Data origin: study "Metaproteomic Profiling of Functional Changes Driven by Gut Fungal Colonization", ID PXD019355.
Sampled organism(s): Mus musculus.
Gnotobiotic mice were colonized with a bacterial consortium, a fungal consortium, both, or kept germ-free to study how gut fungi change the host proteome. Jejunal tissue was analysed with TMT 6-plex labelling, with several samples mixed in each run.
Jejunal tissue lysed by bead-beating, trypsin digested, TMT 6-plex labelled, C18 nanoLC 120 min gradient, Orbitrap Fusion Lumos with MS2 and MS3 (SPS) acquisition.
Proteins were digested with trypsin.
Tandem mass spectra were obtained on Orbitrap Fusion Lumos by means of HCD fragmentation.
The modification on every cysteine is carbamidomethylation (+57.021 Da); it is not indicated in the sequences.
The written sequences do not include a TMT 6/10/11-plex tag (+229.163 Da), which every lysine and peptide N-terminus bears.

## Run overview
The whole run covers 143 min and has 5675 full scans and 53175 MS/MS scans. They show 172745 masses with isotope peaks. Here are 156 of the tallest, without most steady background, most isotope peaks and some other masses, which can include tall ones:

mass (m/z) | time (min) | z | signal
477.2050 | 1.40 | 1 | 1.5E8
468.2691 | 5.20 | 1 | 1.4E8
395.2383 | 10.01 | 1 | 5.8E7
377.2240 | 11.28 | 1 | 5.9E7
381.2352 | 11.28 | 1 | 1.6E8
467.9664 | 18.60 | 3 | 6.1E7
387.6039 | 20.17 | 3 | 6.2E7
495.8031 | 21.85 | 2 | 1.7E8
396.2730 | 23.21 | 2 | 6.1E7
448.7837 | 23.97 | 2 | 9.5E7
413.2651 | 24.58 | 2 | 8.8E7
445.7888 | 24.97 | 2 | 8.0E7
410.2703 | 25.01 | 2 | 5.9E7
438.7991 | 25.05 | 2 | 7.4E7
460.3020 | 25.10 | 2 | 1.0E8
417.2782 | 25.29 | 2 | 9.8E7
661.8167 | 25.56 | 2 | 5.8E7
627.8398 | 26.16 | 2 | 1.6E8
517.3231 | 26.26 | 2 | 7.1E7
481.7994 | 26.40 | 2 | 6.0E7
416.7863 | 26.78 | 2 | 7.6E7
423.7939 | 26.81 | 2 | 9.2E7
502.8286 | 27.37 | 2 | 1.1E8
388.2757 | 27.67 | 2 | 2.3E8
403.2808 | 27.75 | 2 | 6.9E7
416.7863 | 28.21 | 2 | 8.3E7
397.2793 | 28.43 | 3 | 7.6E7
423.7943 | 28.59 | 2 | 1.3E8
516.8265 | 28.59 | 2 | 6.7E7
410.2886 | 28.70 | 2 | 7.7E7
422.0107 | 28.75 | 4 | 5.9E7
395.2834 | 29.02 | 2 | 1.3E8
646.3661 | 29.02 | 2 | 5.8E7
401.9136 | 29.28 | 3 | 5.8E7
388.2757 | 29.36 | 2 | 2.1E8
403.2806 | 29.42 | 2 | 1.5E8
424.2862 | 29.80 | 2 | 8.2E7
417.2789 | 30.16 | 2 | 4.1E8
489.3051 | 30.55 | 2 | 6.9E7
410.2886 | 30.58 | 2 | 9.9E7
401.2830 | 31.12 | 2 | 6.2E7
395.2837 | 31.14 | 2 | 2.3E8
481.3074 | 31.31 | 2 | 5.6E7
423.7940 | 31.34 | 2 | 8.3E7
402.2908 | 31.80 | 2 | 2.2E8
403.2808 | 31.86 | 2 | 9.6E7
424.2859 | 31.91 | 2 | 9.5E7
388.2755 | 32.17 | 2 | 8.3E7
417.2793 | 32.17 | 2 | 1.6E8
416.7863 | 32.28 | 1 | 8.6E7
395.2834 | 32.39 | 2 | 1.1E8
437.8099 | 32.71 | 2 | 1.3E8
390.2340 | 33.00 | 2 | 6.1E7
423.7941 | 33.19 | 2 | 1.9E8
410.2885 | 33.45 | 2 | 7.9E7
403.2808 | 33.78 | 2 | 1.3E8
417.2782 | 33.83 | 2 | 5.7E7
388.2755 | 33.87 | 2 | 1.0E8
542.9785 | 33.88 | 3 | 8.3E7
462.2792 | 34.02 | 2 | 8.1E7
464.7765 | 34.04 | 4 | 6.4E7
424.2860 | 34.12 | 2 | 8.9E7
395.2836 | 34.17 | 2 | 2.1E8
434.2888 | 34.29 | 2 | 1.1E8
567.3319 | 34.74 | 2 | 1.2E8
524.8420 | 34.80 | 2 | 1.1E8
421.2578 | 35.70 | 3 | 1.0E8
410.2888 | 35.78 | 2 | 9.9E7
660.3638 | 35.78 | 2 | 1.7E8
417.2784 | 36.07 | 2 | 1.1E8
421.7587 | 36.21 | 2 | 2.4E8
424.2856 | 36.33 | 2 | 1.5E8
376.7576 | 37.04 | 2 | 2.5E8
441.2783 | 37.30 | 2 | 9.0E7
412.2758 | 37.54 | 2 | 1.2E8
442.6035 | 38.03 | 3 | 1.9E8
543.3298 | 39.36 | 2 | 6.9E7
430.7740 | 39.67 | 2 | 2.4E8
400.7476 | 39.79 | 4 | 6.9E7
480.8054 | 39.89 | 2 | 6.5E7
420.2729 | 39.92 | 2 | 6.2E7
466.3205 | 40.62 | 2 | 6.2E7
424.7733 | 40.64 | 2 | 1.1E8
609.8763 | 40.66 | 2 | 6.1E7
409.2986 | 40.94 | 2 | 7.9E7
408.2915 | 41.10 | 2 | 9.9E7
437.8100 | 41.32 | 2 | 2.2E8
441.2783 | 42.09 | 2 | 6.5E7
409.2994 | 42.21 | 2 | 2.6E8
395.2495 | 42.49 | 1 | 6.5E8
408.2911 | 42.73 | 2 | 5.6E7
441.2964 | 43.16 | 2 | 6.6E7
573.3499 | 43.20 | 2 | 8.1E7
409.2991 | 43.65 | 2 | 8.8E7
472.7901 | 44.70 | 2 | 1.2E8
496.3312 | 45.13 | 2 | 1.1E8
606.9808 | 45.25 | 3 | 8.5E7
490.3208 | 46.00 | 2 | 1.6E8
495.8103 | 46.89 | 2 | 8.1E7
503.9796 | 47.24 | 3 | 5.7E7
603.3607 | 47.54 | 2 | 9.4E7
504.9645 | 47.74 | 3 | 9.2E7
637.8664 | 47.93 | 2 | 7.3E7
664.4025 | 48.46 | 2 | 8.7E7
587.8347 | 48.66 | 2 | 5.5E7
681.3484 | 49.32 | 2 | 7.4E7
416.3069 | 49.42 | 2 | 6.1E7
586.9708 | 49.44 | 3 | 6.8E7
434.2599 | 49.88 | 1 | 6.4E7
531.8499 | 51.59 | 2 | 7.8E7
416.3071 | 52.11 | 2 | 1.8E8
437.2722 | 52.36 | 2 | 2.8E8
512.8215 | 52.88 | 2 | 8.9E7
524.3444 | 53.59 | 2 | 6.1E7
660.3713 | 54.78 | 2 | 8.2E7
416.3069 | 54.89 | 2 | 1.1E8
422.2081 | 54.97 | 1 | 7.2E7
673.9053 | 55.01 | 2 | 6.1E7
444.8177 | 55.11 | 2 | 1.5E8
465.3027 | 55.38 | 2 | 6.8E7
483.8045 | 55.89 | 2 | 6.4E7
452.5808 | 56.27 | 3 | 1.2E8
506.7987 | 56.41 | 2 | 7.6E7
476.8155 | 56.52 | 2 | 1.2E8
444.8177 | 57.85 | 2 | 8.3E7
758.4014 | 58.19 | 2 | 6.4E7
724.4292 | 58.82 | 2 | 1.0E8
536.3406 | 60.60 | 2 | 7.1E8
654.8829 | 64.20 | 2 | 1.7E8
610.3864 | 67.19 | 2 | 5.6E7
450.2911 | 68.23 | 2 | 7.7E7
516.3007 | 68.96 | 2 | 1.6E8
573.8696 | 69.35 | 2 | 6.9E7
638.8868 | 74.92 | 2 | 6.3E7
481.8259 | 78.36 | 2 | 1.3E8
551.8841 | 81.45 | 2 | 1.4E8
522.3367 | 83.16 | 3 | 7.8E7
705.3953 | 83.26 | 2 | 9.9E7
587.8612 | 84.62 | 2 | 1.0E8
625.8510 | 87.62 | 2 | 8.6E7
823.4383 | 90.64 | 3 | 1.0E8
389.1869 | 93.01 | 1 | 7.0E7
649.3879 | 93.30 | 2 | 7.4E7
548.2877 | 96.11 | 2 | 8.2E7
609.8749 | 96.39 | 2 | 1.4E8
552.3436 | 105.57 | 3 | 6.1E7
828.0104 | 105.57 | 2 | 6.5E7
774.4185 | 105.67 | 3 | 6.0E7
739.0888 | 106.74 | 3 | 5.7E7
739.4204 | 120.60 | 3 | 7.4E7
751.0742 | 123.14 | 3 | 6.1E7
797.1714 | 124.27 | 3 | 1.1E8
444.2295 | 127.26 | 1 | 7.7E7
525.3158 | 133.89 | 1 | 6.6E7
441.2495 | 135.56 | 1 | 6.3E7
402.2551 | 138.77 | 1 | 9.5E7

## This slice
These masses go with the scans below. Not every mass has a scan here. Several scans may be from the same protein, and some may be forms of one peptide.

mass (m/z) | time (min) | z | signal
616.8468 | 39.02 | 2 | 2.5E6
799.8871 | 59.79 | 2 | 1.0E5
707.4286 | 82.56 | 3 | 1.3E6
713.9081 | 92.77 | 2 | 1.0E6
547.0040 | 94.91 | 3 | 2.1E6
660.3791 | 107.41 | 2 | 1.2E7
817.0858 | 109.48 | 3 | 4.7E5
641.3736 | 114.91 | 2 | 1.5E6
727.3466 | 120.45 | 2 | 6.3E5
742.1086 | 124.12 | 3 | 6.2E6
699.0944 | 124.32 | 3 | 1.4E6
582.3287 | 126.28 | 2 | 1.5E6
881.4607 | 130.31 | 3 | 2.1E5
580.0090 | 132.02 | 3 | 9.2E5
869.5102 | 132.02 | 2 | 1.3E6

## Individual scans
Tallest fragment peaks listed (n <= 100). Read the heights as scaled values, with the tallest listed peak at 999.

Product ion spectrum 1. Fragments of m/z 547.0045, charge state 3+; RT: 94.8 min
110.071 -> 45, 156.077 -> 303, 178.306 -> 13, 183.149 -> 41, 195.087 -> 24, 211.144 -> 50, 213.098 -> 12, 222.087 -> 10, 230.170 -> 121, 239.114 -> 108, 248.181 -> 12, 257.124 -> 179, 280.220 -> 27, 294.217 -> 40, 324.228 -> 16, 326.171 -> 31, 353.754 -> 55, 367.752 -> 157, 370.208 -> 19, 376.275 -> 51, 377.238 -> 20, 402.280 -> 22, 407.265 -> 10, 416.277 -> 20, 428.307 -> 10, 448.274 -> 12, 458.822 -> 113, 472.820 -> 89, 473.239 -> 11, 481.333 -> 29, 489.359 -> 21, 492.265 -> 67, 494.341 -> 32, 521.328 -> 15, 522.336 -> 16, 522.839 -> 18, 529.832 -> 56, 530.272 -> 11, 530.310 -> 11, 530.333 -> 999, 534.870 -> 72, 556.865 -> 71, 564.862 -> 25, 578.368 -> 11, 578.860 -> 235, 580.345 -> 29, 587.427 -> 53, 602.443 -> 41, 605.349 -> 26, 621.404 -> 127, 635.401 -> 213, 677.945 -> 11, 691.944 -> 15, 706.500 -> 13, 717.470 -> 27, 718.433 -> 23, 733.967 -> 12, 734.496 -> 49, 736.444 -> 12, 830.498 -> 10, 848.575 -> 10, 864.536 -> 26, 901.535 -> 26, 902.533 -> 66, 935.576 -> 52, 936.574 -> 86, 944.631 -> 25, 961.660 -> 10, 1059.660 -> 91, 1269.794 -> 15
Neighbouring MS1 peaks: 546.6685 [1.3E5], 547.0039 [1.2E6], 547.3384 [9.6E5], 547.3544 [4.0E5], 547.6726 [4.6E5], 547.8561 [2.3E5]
Best hit: KFPLDPLITH
Assignment confidence: confident, 99%
Alternatives: none found
Source protein: Alcohol dehydrogenase 1 (Adh1, P00329)
Identified fragments: b5^2 (530.333), y1 (156.077), b6^2 (578.860), b7^2 (635.401), y2 (257.124), b2^2 (367.752), cleaved tag (230.170), y2-H2O (239.114), b5 (1059.660), b4^2 (472.820), b1 (587.427), int PL (211.144), b2 (734.496), imm H (110.071), int PL-CO (183.149), b1^2 (294.217), int PLD (326.171), y5 (580.345), b2-NH3 (717.470), b4 (944.631), b3^2 (416.277), y3 (370.208), int PLI (324.228), b7 (1269.794), b5-H2O^2 (521.328), b8^2 (691.944), a2 (706.500), int FPLD (473.239)

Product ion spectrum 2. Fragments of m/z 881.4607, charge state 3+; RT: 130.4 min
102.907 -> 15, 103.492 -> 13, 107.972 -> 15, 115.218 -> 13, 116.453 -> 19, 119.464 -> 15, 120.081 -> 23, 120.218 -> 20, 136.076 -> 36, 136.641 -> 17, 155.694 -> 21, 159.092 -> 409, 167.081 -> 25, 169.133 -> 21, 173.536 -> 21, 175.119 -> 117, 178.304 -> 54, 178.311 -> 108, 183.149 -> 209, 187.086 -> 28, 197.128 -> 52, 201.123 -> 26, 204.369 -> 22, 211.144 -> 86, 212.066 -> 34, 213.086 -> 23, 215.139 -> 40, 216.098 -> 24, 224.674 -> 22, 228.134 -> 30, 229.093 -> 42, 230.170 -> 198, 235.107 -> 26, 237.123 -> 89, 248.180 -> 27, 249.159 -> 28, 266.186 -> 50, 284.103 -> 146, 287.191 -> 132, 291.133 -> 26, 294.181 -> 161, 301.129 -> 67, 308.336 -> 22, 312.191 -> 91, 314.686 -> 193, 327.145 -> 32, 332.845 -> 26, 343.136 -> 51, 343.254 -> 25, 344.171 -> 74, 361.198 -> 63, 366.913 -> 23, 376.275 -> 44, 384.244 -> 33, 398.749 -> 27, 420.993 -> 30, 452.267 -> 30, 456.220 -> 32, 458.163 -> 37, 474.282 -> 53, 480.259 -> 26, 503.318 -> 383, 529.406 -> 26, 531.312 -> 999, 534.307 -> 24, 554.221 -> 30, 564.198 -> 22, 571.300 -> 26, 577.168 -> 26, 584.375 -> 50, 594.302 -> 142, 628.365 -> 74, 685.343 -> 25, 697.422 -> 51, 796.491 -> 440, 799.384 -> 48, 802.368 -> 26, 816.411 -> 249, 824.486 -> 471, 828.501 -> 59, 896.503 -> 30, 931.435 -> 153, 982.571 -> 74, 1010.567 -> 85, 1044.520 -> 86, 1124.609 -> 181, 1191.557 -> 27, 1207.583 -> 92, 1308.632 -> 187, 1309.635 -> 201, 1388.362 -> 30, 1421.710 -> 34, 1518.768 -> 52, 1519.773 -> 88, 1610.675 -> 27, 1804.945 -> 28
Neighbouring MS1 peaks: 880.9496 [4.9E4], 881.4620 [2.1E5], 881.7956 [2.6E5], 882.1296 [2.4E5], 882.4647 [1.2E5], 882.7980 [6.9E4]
Best hit: GPFPPVWNPITYLDNNNLWR
Assignment confidence: confident, 99%
Alternatives: none found
Source protein: Amine oxidase [flavin-containing] B (Maob, Q8BW75)
Identified fragments: b3 (531.312), b6 (824.486), a6 (796.491), imm W (159.092), a3 (503.318), y6 (816.411), int PI-CO (183.149), y10 M+1 (1309.635), cleaved tag (230.170), y10 (1308.632), b8 (1124.609), int PPV (294.181), y7 (931.435), int PPVWN (594.302), b1 (287.191), y1 (175.119), y9 (1207.583), int PIT (312.191), y12 M+1 (1519.773), int PI (211.144), y8 (1044.520), b7 (1010.567), a7 (982.571), y2-NH3 (344.171), b4 (628.365), int WN (301.129), y2 (361.198), y3 (474.282), y12 (1518.768), int PV (197.128), int NNN (343.136), y6-NH3 (799.384), int NN (229.093), int IT (215.139), int DNNN (458.163), imm Y (136.076), y11 (1421.710), b2 (384.244), int NNNL (456.220), int NL (228.134), int PPVW (480.259), y4-NH3 (571.300), y5-NH3 (685.343), imm F (120.081), int PV-CO (169.133)

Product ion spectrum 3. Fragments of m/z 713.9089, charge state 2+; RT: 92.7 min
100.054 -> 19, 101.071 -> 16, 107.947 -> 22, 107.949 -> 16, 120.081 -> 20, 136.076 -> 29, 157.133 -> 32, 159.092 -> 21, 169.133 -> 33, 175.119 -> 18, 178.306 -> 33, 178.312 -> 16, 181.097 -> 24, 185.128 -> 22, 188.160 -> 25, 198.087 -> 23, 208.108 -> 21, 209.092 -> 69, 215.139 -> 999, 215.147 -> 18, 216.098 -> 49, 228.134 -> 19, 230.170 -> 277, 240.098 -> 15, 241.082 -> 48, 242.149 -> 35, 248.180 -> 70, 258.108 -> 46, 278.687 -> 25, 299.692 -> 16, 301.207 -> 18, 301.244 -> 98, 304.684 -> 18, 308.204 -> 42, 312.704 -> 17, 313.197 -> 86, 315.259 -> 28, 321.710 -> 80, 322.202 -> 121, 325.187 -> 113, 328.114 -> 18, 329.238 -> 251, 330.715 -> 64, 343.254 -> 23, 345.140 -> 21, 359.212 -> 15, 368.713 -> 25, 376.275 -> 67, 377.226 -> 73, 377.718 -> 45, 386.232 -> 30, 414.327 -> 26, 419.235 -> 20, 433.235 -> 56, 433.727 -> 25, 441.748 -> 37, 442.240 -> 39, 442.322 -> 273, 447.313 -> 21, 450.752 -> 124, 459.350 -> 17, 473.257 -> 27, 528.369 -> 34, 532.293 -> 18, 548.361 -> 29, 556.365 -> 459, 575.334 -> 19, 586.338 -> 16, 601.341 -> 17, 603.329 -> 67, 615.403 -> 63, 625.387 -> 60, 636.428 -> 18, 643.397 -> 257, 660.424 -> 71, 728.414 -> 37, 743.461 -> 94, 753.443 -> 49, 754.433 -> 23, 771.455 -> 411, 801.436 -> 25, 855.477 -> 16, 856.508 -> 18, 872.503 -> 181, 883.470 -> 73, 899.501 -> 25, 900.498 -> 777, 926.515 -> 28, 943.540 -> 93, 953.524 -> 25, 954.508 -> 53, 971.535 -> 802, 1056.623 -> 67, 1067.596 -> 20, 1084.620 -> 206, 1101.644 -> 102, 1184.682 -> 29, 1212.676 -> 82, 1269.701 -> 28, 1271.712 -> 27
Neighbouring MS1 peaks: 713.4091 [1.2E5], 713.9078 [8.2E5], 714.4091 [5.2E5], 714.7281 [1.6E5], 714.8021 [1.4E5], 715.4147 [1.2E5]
Best hit: VLNSQEALQPV
Assignment confidence: confident, 99%
Alternatives: none found
Source protein: Amine oxidase [flavin-containing] B (Maob, Q8BW75)
Identified fragments: y2 (215.139), b7 (971.535), b6 (900.498), b3 (556.365), b5 (771.455), cleaved tag (230.170), b2 (442.322), b4 (643.397), b1 (329.238), b8 (1084.620), a6 (872.503), y3-H2O (325.187), a1 (301.244), a5 (743.461), a7 (943.540), b9 (1212.676), b6-NH3 (883.470), a8 (1056.623), a4 (615.403), b4-H2O (625.387), b7-NH3 (954.508), b5-H2O (753.443), int SQ (216.098), int QE (258.108), int LQ (242.149), a3 (528.369), int AL-CO (157.133), a9 (1184.682), a2 (414.327), b7-H2O (953.524), int SQ-H2O (198.087), b5-NH3 (754.433), int AL (185.128), int SQE (345.140), b8-NH3 (1067.596), int LN (228.134), imm Q (101.071), int QE-H2O (240.098)

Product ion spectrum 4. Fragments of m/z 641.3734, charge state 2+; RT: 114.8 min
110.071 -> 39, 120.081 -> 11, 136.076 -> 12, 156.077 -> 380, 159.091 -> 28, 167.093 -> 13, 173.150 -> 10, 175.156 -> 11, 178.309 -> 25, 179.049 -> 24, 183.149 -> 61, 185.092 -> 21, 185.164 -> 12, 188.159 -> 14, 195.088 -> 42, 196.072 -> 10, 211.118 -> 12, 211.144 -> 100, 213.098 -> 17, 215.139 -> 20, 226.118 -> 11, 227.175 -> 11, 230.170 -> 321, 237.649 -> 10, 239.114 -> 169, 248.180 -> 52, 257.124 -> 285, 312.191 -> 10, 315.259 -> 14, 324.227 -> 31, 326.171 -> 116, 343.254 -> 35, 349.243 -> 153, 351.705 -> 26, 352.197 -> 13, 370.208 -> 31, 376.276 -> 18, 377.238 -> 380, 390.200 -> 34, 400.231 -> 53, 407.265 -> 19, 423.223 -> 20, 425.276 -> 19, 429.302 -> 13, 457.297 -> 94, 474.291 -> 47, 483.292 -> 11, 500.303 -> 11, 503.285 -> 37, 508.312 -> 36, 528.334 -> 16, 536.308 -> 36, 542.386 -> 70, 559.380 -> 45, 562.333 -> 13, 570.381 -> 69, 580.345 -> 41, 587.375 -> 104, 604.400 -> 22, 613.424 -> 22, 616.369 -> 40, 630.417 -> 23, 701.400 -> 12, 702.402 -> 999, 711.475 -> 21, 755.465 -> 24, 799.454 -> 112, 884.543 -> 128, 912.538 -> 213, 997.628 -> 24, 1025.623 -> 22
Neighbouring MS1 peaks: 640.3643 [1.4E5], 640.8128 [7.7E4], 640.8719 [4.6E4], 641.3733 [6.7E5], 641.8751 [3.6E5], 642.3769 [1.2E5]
Relative to scan 1, this peptide measures about 357.26 Da lighter. The peaks in common include scan 1's y1, y2, y3 and y5. Shifted by that mass: that scan's b2 to 377.238 (b1 here), b4 to 587.375 (b3 here), b5 to 702.402 (b4 here), b7 to 912.538 (b6 here).
Best hit: FPLDPLITH
Assignment confidence: confident, 99%
Alternatives: none found
Source protein: Alcohol dehydrogenase 1 (Adh1, P00329)
Identified fragments: b4 (702.402), y1 (156.077), b1 (377.238), cleaved tag (230.170), y2 (257.124), b6 (912.538), y2-H2O (239.114), a1 (349.243), a6 (884.543), int PLD (326.171), b5 (799.454), b3 (587.375), int PL (211.144), int PL-CO (183.149), b2 (474.291), a3 (559.380), y5 (580.345), imm H (110.071), int PLDPL (536.308), y3 (370.208), int PLI (324.227), a7 (997.628), b7 (1025.623), int IT (215.139), int PLDP (423.223), int PLIT (425.276), y3-H2O (352.197), y5-H2O (562.333), imm F (120.081), int LI (227.175), y4 (483.292)

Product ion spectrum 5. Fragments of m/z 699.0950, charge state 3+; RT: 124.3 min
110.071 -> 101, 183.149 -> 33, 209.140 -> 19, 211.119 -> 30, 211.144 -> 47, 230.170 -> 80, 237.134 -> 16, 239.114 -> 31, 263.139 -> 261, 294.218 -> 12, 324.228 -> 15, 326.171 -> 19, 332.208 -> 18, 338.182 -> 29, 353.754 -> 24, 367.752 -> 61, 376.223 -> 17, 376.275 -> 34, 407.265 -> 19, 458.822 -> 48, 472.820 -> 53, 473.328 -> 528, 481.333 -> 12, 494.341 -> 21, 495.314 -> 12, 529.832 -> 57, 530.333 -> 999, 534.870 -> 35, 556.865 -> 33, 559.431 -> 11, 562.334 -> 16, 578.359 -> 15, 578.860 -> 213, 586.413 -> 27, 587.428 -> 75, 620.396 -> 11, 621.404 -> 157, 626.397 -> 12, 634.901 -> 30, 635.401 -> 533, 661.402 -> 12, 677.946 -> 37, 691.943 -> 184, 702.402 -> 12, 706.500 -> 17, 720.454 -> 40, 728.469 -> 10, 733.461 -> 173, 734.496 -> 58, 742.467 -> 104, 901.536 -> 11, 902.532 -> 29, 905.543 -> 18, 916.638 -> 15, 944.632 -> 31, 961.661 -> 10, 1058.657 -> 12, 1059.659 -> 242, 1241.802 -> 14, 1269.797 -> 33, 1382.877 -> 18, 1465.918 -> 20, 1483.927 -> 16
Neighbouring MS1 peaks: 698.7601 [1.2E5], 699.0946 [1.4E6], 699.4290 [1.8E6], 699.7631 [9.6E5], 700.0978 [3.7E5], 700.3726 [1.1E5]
Against scan 1, the neutral mass is about 456.27 Da heavier. Recurring here: scan 1's b4, b4^2, b5, b5^2, b6^2, b7, b7^2 and b8^2.
Best hit: KFPLDPLITHVLPF
Assignment confidence: confident, 99%
Alternatives: none found
Source protein: Alcohol dehydrogenase 1 (Adh1, P00329)
Identified fragments: b5^2 (530.333), b7^2 (635.401), y2 (263.139), b5 (1059.659), b6^2 (578.860), b8^2 (691.943), b9-H2O^2 (733.461), b9^2 (742.467), imm H (110.071), cleaved tag (230.170), b1 (587.428), b2^2 (367.752), b2 (734.496), b4^2 (472.820), int PL (211.144), int PL-CO (183.149), b7 (1269.797), b4 (944.632), int TH (239.114), int TH-CO (211.119), int THV (338.182), b9-H2O (1465.918), int HV-CO (209.140), int PLD (326.171), b8 (1382.877), y3 (376.223), a2 (706.500), int PLITH (562.334), b9 (1483.927), int HV (237.134), int PLI (324.228), a4 (916.638), a7 (1241.802), b7-H2O^2 (626.397), b1^2 (294.218), int PLITHV (661.402), a1 (559.431)

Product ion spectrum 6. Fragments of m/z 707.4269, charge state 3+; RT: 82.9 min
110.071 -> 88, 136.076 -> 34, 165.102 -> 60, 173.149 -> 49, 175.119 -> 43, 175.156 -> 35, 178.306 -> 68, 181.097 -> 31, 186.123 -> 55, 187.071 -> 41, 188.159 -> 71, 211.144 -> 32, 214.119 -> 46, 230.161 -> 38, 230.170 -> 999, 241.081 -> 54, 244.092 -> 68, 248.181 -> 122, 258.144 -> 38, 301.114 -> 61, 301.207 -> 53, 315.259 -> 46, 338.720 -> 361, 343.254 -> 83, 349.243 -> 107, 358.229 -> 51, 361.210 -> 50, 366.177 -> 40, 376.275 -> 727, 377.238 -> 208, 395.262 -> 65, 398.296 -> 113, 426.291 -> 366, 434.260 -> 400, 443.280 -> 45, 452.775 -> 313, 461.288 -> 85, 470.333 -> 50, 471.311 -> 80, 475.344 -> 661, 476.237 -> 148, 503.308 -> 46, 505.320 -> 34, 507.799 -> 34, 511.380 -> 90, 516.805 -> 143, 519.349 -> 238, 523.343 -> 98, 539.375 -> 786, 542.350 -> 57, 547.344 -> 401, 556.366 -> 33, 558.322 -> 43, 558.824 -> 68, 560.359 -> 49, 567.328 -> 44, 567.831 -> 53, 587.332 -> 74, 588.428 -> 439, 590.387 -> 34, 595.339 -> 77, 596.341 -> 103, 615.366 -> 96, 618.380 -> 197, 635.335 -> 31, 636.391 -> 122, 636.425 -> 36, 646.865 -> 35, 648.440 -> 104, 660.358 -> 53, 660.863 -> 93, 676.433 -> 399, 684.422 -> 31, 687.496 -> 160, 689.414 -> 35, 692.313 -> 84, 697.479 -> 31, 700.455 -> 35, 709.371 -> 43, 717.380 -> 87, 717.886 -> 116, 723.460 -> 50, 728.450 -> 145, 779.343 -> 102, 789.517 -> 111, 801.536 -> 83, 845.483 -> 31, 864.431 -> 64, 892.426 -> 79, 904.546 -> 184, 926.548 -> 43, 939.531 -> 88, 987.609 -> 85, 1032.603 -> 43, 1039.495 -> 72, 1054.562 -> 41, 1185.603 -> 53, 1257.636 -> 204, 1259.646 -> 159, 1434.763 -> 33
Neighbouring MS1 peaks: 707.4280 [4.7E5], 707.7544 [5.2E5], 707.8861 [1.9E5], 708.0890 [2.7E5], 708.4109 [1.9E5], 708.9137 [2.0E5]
Best hit: PVIHIDQTGENVIVK
Assignment confidence: fairly confident, 90%
Alternatives: none found
Source protein: Amine oxidase [flavin-containing] B (Maob, Q8BW75)
Identified fragments: cleaved tag (230.170), b3 (539.375), y1 (376.275), y2 (475.344), y3 (588.428), b4 (676.433), b2 (426.291), b4^2 (338.720), b6^2 (452.775), b6 (904.546), y4 (687.496), b7^2 (516.805), b11^2 M+1 (717.886), a2 (398.296), b5 (789.517), a4 (648.440), a3 (511.380), imm H (110.071), b11^2 (717.380), y7 (987.609), y5 (801.536), b9-NH3^2 (587.332), int DQ (244.092), b5^2 (395.262), int GEN (301.114), int NV-CO (186.123), b10^2 (660.358), b8^2 M+1 (567.831), int NV (214.119), b8^2 (567.328), b7 (1032.603), b8-H2O^2 (558.322), int GE (187.071), int HID (366.177), b7-H2O^2 (507.799)

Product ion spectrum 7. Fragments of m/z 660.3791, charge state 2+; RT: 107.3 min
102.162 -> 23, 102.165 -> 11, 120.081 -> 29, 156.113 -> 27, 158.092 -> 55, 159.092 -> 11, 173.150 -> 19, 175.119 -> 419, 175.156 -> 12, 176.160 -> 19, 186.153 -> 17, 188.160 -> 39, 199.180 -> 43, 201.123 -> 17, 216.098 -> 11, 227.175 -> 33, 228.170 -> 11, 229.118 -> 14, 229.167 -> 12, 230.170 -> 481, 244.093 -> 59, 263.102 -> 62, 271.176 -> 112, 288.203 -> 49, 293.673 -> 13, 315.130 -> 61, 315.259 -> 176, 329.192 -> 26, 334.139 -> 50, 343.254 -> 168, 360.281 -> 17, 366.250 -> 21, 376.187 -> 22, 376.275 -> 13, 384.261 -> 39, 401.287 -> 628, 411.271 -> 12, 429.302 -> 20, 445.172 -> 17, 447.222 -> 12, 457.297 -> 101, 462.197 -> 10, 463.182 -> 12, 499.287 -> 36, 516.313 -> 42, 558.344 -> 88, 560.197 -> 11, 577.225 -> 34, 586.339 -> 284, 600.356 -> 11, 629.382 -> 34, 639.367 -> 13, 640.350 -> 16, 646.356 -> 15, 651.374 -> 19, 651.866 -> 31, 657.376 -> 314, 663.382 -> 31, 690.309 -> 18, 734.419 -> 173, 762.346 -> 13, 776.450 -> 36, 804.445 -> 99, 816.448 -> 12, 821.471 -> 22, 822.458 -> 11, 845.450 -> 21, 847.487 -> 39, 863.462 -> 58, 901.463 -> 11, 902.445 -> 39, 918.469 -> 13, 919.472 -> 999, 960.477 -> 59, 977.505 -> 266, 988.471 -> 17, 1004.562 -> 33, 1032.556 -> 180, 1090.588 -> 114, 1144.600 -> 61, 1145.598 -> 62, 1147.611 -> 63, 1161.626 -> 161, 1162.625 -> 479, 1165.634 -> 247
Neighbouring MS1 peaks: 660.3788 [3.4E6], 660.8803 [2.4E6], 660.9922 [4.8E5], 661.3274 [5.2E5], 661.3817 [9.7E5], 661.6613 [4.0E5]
Best hit: INEAFDLLR
Assignment confidence: confident, 99%
Alternatives: none found
Source protein: Alcohol dehydrogenase 1 (Adh1, P00329)
Identified fragments: b6 (919.472), y3 (401.287), cleaved tag (230.170), y1 (175.119), b4 (657.376), b3 (586.339), y8 (977.505), b7 (1032.556), a1 (315.259), y6 (734.419), b1 (343.254), y2-NH3 (271.176), b2 (457.297), b5 (804.445), a3 (558.344), int FD (263.102), int NEA (315.130), int NE (244.093), y8-NH3 (960.477), y7 (863.462), y1-NH3 (158.092), int AFD (334.139), y2 (288.203), int LL-CO (199.180), y4 (516.313), y3-NH3 (384.261), b6-NH3 (902.445), y4-NH3 (499.287), a5 (776.450), a4 (629.382), int LL (227.175), a7 (1004.562), parent-NH3^2 (651.866), y5 (663.382), imm F (120.081), int FDL (376.187), y7-H2O (845.450), a2 (429.302), parent-H2O^2 (651.374), int DL-CO (201.123), b4-NH3 (640.350), y5-NH3 (646.356), int DL (229.118), b4-H2O (639.367), int AFDL (447.222), int EAFD (463.182), b6-H2O (901.463), int NE-CO (216.098), int NEAF (462.197)

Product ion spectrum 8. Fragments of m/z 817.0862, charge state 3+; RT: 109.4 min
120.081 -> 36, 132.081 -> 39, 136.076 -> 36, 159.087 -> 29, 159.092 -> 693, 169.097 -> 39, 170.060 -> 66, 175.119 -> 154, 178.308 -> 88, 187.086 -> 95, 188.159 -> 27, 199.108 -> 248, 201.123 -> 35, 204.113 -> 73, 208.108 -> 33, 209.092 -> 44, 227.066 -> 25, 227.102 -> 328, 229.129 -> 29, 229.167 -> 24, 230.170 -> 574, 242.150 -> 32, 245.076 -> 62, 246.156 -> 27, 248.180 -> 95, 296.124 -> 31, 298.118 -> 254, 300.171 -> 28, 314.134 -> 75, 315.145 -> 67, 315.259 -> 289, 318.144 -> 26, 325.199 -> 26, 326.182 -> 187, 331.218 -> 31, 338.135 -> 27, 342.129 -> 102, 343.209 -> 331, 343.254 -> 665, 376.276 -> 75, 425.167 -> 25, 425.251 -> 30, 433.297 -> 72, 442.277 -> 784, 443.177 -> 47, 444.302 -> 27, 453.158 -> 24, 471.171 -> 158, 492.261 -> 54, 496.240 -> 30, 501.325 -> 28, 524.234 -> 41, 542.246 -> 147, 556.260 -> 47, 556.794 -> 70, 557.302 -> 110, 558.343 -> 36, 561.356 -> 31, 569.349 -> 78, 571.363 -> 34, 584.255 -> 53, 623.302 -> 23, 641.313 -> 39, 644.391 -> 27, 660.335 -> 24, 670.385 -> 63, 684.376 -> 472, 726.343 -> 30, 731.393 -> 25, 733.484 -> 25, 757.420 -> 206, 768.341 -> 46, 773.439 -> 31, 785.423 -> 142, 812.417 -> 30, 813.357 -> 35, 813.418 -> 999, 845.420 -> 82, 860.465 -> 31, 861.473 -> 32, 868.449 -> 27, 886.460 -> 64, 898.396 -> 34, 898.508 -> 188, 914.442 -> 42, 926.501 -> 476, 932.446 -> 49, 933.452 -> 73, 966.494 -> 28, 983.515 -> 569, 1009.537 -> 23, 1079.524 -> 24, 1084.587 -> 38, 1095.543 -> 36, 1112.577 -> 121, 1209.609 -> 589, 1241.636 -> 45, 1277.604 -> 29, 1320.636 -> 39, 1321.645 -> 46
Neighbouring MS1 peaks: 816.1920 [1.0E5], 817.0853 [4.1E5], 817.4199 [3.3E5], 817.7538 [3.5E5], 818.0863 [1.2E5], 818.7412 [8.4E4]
Best hit: IPEDEIWQPEPESLDVPAR
Assignment confidence: confident, 99%
Alternatives: none found
Source protein: Amine oxidase [flavin-containing] B (Maob, Q8BW75)
Identified fragments: b5 (813.418), y4 (442.277), imm W (159.092), b1 (343.254), y11 (1209.609), cleaved tag (230.170), y9 (983.515), b6 (926.501), b4 (684.376), y3 (343.209), int PE (227.102), a1 (315.259), int PE-CO (199.108), y7 (757.420), a6 (898.508), y3-NH3 (326.182), int PEDE (471.171), y1 (175.119), int PESLD (542.246), a5 (785.423), b7 (1112.577), y5 (557.302), int PED (342.129), b3 (569.349), int PES (314.134), int WQ (315.145), y8 (886.460), y6 (670.385), int ED (245.076), y9^2 (492.261), int PEDEI (584.255), y16-NH3^2 (932.446), int EPES (443.177), y12-NH3 M+1 (1321.645), int PE-H2O (209.092), int PESLDV (641.313), int PA (169.097), y12-NH3 (1320.636), a7 (1084.587), int SL (201.123), int PES-H2O (296.124), y4-NH3 (425.251), y2-NH3 (229.129), y9-NH3 (966.494), int IW (300.171), y2 (246.156), y8-H2O (868.449), y3-H2O (325.199), int ED-H2O (227.066), y12-H2O^2 (660.335)

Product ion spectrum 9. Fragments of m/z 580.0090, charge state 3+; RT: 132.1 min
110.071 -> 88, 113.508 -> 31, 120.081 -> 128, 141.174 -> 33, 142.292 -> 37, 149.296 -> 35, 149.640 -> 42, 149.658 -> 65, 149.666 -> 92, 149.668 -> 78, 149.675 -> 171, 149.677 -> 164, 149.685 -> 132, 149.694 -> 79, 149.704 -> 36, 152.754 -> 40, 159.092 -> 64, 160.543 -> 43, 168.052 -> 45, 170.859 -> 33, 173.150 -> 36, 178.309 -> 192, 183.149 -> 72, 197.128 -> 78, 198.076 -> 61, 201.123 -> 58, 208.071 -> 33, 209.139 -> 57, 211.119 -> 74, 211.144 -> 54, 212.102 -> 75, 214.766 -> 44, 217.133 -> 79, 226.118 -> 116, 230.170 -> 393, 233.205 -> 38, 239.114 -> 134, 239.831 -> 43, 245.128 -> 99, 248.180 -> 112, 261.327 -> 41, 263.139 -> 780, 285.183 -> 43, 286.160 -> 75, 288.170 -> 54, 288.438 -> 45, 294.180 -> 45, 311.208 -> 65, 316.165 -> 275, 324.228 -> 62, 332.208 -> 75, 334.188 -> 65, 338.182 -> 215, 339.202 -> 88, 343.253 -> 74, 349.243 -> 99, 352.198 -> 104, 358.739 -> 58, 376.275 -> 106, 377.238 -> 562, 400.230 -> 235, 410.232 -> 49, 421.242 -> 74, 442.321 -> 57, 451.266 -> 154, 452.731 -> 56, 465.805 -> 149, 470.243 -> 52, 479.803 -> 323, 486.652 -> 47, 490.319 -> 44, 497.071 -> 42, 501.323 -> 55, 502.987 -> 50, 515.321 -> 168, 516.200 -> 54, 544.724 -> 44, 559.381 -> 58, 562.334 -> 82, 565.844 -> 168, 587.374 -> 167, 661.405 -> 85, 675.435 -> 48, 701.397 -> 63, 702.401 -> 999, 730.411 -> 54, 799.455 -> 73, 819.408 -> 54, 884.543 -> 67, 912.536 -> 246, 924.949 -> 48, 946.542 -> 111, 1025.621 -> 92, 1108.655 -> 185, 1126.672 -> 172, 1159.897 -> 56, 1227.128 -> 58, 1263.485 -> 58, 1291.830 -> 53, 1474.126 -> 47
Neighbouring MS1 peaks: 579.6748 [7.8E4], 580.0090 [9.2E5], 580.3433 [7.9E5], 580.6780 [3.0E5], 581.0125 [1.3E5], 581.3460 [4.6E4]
Against scan 5, the neutral mass is about 357.26 Da lighter. Recurring here: that scan's y2. Shifted by that mass: scan 5's b2 to 377.238 (b1 here), b4 to 587.374 (b3 here), b5 to 702.401 (b4 here), b7 to 912.536 (b6 here), b8 to 1025.621 (b7 here).
Best hit: FPLDPLITHVLPF
Assignment confidence: confident, 99%
Alternatives: none found
Source protein: Alcohol dehydrogenase 1 (Adh1, P00329)
Identified fragments: b4 (702.401), y2 (263.139), b1 (377.238), cleaved tag (230.170), b6 (912.536), int THV (338.182), b8-H2O (1108.655), b8 (1126.672), b3 (587.374), int ITHV (451.266), imm F (120.081), int ITH (352.198), y2-H2O (245.128), a1 (349.243), b7 (1025.621), imm H (110.071), int PLITHV (661.405), int PLITH (562.334), b5 (799.455), a6 (884.543), int ITH-H2O (334.188), int PLI (324.228), a3 (559.381)

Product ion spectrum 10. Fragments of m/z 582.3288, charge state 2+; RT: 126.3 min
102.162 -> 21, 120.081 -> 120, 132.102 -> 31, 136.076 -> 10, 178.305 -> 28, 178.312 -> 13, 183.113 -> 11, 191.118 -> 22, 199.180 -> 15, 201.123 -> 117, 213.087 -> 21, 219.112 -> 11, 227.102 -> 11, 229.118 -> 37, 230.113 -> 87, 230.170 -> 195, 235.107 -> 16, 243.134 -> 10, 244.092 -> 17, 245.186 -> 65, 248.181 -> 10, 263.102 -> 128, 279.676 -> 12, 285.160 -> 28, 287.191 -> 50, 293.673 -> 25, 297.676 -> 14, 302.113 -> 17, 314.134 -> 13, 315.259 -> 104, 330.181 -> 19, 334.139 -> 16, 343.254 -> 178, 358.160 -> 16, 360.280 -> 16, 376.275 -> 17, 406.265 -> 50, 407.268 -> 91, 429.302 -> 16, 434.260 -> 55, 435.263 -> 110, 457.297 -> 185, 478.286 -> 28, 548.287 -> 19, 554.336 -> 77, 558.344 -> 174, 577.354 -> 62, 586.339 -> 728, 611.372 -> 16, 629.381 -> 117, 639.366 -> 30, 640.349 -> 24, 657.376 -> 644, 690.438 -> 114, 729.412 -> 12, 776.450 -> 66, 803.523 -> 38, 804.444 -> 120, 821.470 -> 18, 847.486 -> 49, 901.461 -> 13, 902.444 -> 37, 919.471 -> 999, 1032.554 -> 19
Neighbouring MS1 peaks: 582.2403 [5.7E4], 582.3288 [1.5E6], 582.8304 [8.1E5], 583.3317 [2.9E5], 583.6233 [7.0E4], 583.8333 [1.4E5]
Compared with scan 7, the neutral mass is about 156.10 Da lighter. Recurring here: that scan's b1, b2, b3, b4, b5, b6 and b7. Shifted by that mass: scan 7's y2 to 132.102 (y1 here), y3 to 245.186 (y2 here).
Best hit: INEAFDLL
Assignment confidence: confident, 99%
Alternatives: none found
Source protein: Alcohol dehydrogenase 1 (Adh1, P00329)
Identified fragments: b6 (919.471), b3 (586.339), b4 (657.376), cleaved tag (230.170), b2 (457.297), b1 (343.254), a3 (558.344), int FD (263.102), imm F (120.081), b5 (804.444), a4 (629.381), int DL-CO (201.123), a1 (315.259), a5 (776.450), y2 (245.186), int DL (229.118), b6-NH3 (902.444), y1 (132.102), b4-H2O (639.366), b4-NH3 (640.349), int AF-CO (191.118), b7 (1032.554), int NE (244.092), int FD-CO (235.107), int AFD (334.139), a2 (429.302), b6-H2O (901.461), int AF (219.112)

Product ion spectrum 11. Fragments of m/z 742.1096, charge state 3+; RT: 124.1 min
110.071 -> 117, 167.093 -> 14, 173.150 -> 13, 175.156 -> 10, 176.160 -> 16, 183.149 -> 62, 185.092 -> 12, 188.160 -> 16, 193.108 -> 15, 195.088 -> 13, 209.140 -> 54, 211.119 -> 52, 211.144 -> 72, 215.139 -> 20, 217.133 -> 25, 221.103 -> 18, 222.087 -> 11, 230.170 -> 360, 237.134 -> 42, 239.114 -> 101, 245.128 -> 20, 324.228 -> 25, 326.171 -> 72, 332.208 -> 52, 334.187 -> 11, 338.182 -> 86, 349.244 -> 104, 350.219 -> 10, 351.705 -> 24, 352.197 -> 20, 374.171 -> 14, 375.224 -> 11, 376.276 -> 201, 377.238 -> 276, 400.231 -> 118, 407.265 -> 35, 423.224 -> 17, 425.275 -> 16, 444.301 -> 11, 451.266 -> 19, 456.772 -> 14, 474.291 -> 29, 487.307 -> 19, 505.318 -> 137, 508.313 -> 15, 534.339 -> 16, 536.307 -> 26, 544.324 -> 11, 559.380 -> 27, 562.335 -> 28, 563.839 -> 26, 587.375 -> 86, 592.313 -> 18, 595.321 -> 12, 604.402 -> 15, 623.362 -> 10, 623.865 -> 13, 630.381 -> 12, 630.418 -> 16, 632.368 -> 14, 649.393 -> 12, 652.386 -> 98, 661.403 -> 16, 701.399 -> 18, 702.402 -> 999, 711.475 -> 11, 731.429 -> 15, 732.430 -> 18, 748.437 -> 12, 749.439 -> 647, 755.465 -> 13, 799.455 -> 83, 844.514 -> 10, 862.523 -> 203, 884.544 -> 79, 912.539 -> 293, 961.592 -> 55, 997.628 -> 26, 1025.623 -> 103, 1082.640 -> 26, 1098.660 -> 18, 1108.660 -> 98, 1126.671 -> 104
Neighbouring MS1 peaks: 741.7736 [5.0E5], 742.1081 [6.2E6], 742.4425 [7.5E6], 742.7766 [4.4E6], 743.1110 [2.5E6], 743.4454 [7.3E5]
Relative to scan 9, this peptide measures about 486.30 Da heavier. The peaks in common include scan 9's b1, b3, b4, b5, b6, b7 and b8. Moved by the same mass: scan 9's y2 to 749.439 (y4 here).
Best hit: FPLDPLITHVLPFEK
Assignment confidence: confident, 99%
Alternatives: none found
Source protein: Alcohol dehydrogenase 1 (Adh1, P00329)
Identified fragments: b4 (702.402), y4 (749.439), cleaved tag (230.170), b6 (912.539), b1 (377.238), y5 (862.523), y1 (376.276), y2 (505.318), imm H (110.071), b8 (1126.671), a1 (349.244), b7 (1025.623), int TH (239.114), y3 (652.386), b8-H2O (1108.660), b3 (587.375), int THV (338.182), b5 (799.455), a6 (884.544), int PLD (326.171), int PL (211.144), int PL-CO (183.149), y6 (961.592), int HV-CO (209.140), int TH-CO (211.119), int HV (237.134), b2 (474.291), int PLITH (562.335), a3 (559.380), a7 (997.628), int PLDPL (536.307), int PF-CO (217.133), int PLI (324.228), int ITH (352.197), int IT (215.139), int PF (245.128), y2-H2O (487.307), int ITHV (451.266), y7 (1098.660), int TH-H2O (221.103), int PLDP (423.224), int PLITHV (661.403), int PLIT (425.275), y4-H2O (731.429), int PFE (374.171), b9^2 (632.368), b9-H2O^2 M+1 (623.865), int PLDPLI (649.393), y4^2 (375.224), int ITH-H2O (334.187), int HVL (350.219), y5-H2O (844.514), b9-H2O^2 (623.362)

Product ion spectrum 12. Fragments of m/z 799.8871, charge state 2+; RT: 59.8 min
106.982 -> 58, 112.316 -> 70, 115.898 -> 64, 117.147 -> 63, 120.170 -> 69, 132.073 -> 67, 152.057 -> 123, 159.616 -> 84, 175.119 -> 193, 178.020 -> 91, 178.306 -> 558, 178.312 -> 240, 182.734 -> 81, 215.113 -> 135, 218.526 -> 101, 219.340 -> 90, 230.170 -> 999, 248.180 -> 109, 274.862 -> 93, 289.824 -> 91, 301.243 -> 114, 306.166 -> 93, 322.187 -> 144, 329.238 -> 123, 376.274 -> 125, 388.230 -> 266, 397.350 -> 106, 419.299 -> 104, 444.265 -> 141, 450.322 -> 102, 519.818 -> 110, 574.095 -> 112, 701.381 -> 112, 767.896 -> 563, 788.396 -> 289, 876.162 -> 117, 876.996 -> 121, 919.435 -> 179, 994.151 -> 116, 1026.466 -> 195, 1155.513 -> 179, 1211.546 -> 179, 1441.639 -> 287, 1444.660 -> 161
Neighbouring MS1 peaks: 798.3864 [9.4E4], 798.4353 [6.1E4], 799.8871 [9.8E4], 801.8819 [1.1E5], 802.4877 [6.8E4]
Best hit: VDETNMYEGVGR
Assignment confidence: confident, 99%
Alternatives: none found
Source protein: Prefoldin subunit 1 (Pfdn1, Q9CWM4)
Identified fragments: cleaved tag (230.170), b5 (788.396), y4 (388.230), y9 (1026.466), y1 (175.119), b6 (919.435), y10 (1155.513), b8 (1211.546), b2 (444.265), y2-NH3 (215.113), b1 (329.238), a1 (301.243)

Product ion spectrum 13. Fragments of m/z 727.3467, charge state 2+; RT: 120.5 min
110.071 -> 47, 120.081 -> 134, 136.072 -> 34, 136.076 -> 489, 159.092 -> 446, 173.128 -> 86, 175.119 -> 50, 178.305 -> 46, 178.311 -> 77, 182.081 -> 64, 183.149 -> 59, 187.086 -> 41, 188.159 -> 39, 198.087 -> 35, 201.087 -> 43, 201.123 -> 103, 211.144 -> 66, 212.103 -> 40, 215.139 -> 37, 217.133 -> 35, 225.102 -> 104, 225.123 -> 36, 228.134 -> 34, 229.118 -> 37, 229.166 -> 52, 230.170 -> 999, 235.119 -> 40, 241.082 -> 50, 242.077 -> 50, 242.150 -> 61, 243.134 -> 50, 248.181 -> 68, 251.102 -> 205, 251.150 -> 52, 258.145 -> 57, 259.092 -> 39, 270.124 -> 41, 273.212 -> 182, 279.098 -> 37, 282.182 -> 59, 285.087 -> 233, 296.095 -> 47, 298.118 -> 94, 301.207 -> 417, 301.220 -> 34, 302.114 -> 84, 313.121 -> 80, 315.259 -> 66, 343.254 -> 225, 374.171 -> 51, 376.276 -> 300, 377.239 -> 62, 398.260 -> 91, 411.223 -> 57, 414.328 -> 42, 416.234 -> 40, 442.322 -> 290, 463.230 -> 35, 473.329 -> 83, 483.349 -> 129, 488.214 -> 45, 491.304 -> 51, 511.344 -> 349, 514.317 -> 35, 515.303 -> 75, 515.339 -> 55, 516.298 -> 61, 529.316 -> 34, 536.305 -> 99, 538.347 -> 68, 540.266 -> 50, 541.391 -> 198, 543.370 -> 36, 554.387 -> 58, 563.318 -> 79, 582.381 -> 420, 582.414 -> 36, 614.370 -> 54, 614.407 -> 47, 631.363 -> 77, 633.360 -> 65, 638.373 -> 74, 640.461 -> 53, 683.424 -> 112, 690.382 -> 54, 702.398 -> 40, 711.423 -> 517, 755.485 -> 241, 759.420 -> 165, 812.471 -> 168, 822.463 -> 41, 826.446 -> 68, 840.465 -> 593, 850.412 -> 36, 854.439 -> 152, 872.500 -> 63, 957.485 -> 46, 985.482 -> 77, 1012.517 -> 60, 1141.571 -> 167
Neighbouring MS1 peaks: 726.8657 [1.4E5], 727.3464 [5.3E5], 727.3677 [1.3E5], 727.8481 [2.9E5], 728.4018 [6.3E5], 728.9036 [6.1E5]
Best hit: APLAEEWDYM
Assignment confidence: confident, 99%
Alternatives: none found
Source protein: Amine oxidase [flavin-containing] B (Maob, Q8BW75)
Identified fragments: cleaved tag (230.170), b6 (840.465), b5 (711.423), imm Y (136.076), imm W (159.092), b4 (582.381), b1 (301.207), b3 (511.344), a1 (273.212), a6 (812.471), b8 (1141.571), a3 (483.349), a5 (683.424), b2 (398.260), y2 (313.121), int PLA (282.182), a4 (554.387), int PLAE (411.223), int PLAEE (540.266), b6-H2O (822.463)

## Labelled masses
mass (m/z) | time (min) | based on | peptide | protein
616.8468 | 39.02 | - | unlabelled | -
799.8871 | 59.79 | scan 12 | VDETNMYEGVGR | Pfdn1
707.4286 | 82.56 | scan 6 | PVIHIDQTGENVIVK | Maob
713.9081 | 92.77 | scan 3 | VLNSQEALQPV | Maob
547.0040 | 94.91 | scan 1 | KFPLDPLITH | Adh1
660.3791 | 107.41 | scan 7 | INEAFDLLR | Adh1
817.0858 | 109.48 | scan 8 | IPEDEIWQPEPESLDVPAR | Maob
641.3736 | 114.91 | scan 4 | FPLDPLITH | Adh1
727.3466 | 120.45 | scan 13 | APLAEEWDYM | Maob
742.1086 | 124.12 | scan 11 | FPLDPLITHVLPFEK | Adh1
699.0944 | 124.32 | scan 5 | KFPLDPLITHVLPF | Adh1
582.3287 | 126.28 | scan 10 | INEAFDLL | Adh1
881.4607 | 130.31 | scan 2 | GPFPPVWNPITYLDNNNLWR | Maob
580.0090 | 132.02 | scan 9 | FPLDPLITHVLPF | Adh1
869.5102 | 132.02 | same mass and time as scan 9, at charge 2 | FPLDPLITHVLPF | Adh1

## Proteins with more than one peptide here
- Scans 1, 4, 5, 7, 9, 10 and 11: 7 peptides of Alcohol dehydrogenase 1 (Adh1, P00329). These scans cover residues 340-364 of its 375 residues.
- Scans 2, 3, 6, 8 and 13: 5 peptides of Amine oxidase [flavin-containing] B (Maob, Q8BW75). These scans cover residues 101-120, 137-146, 234-248, 371-381 and 457-475 of its 520 residues.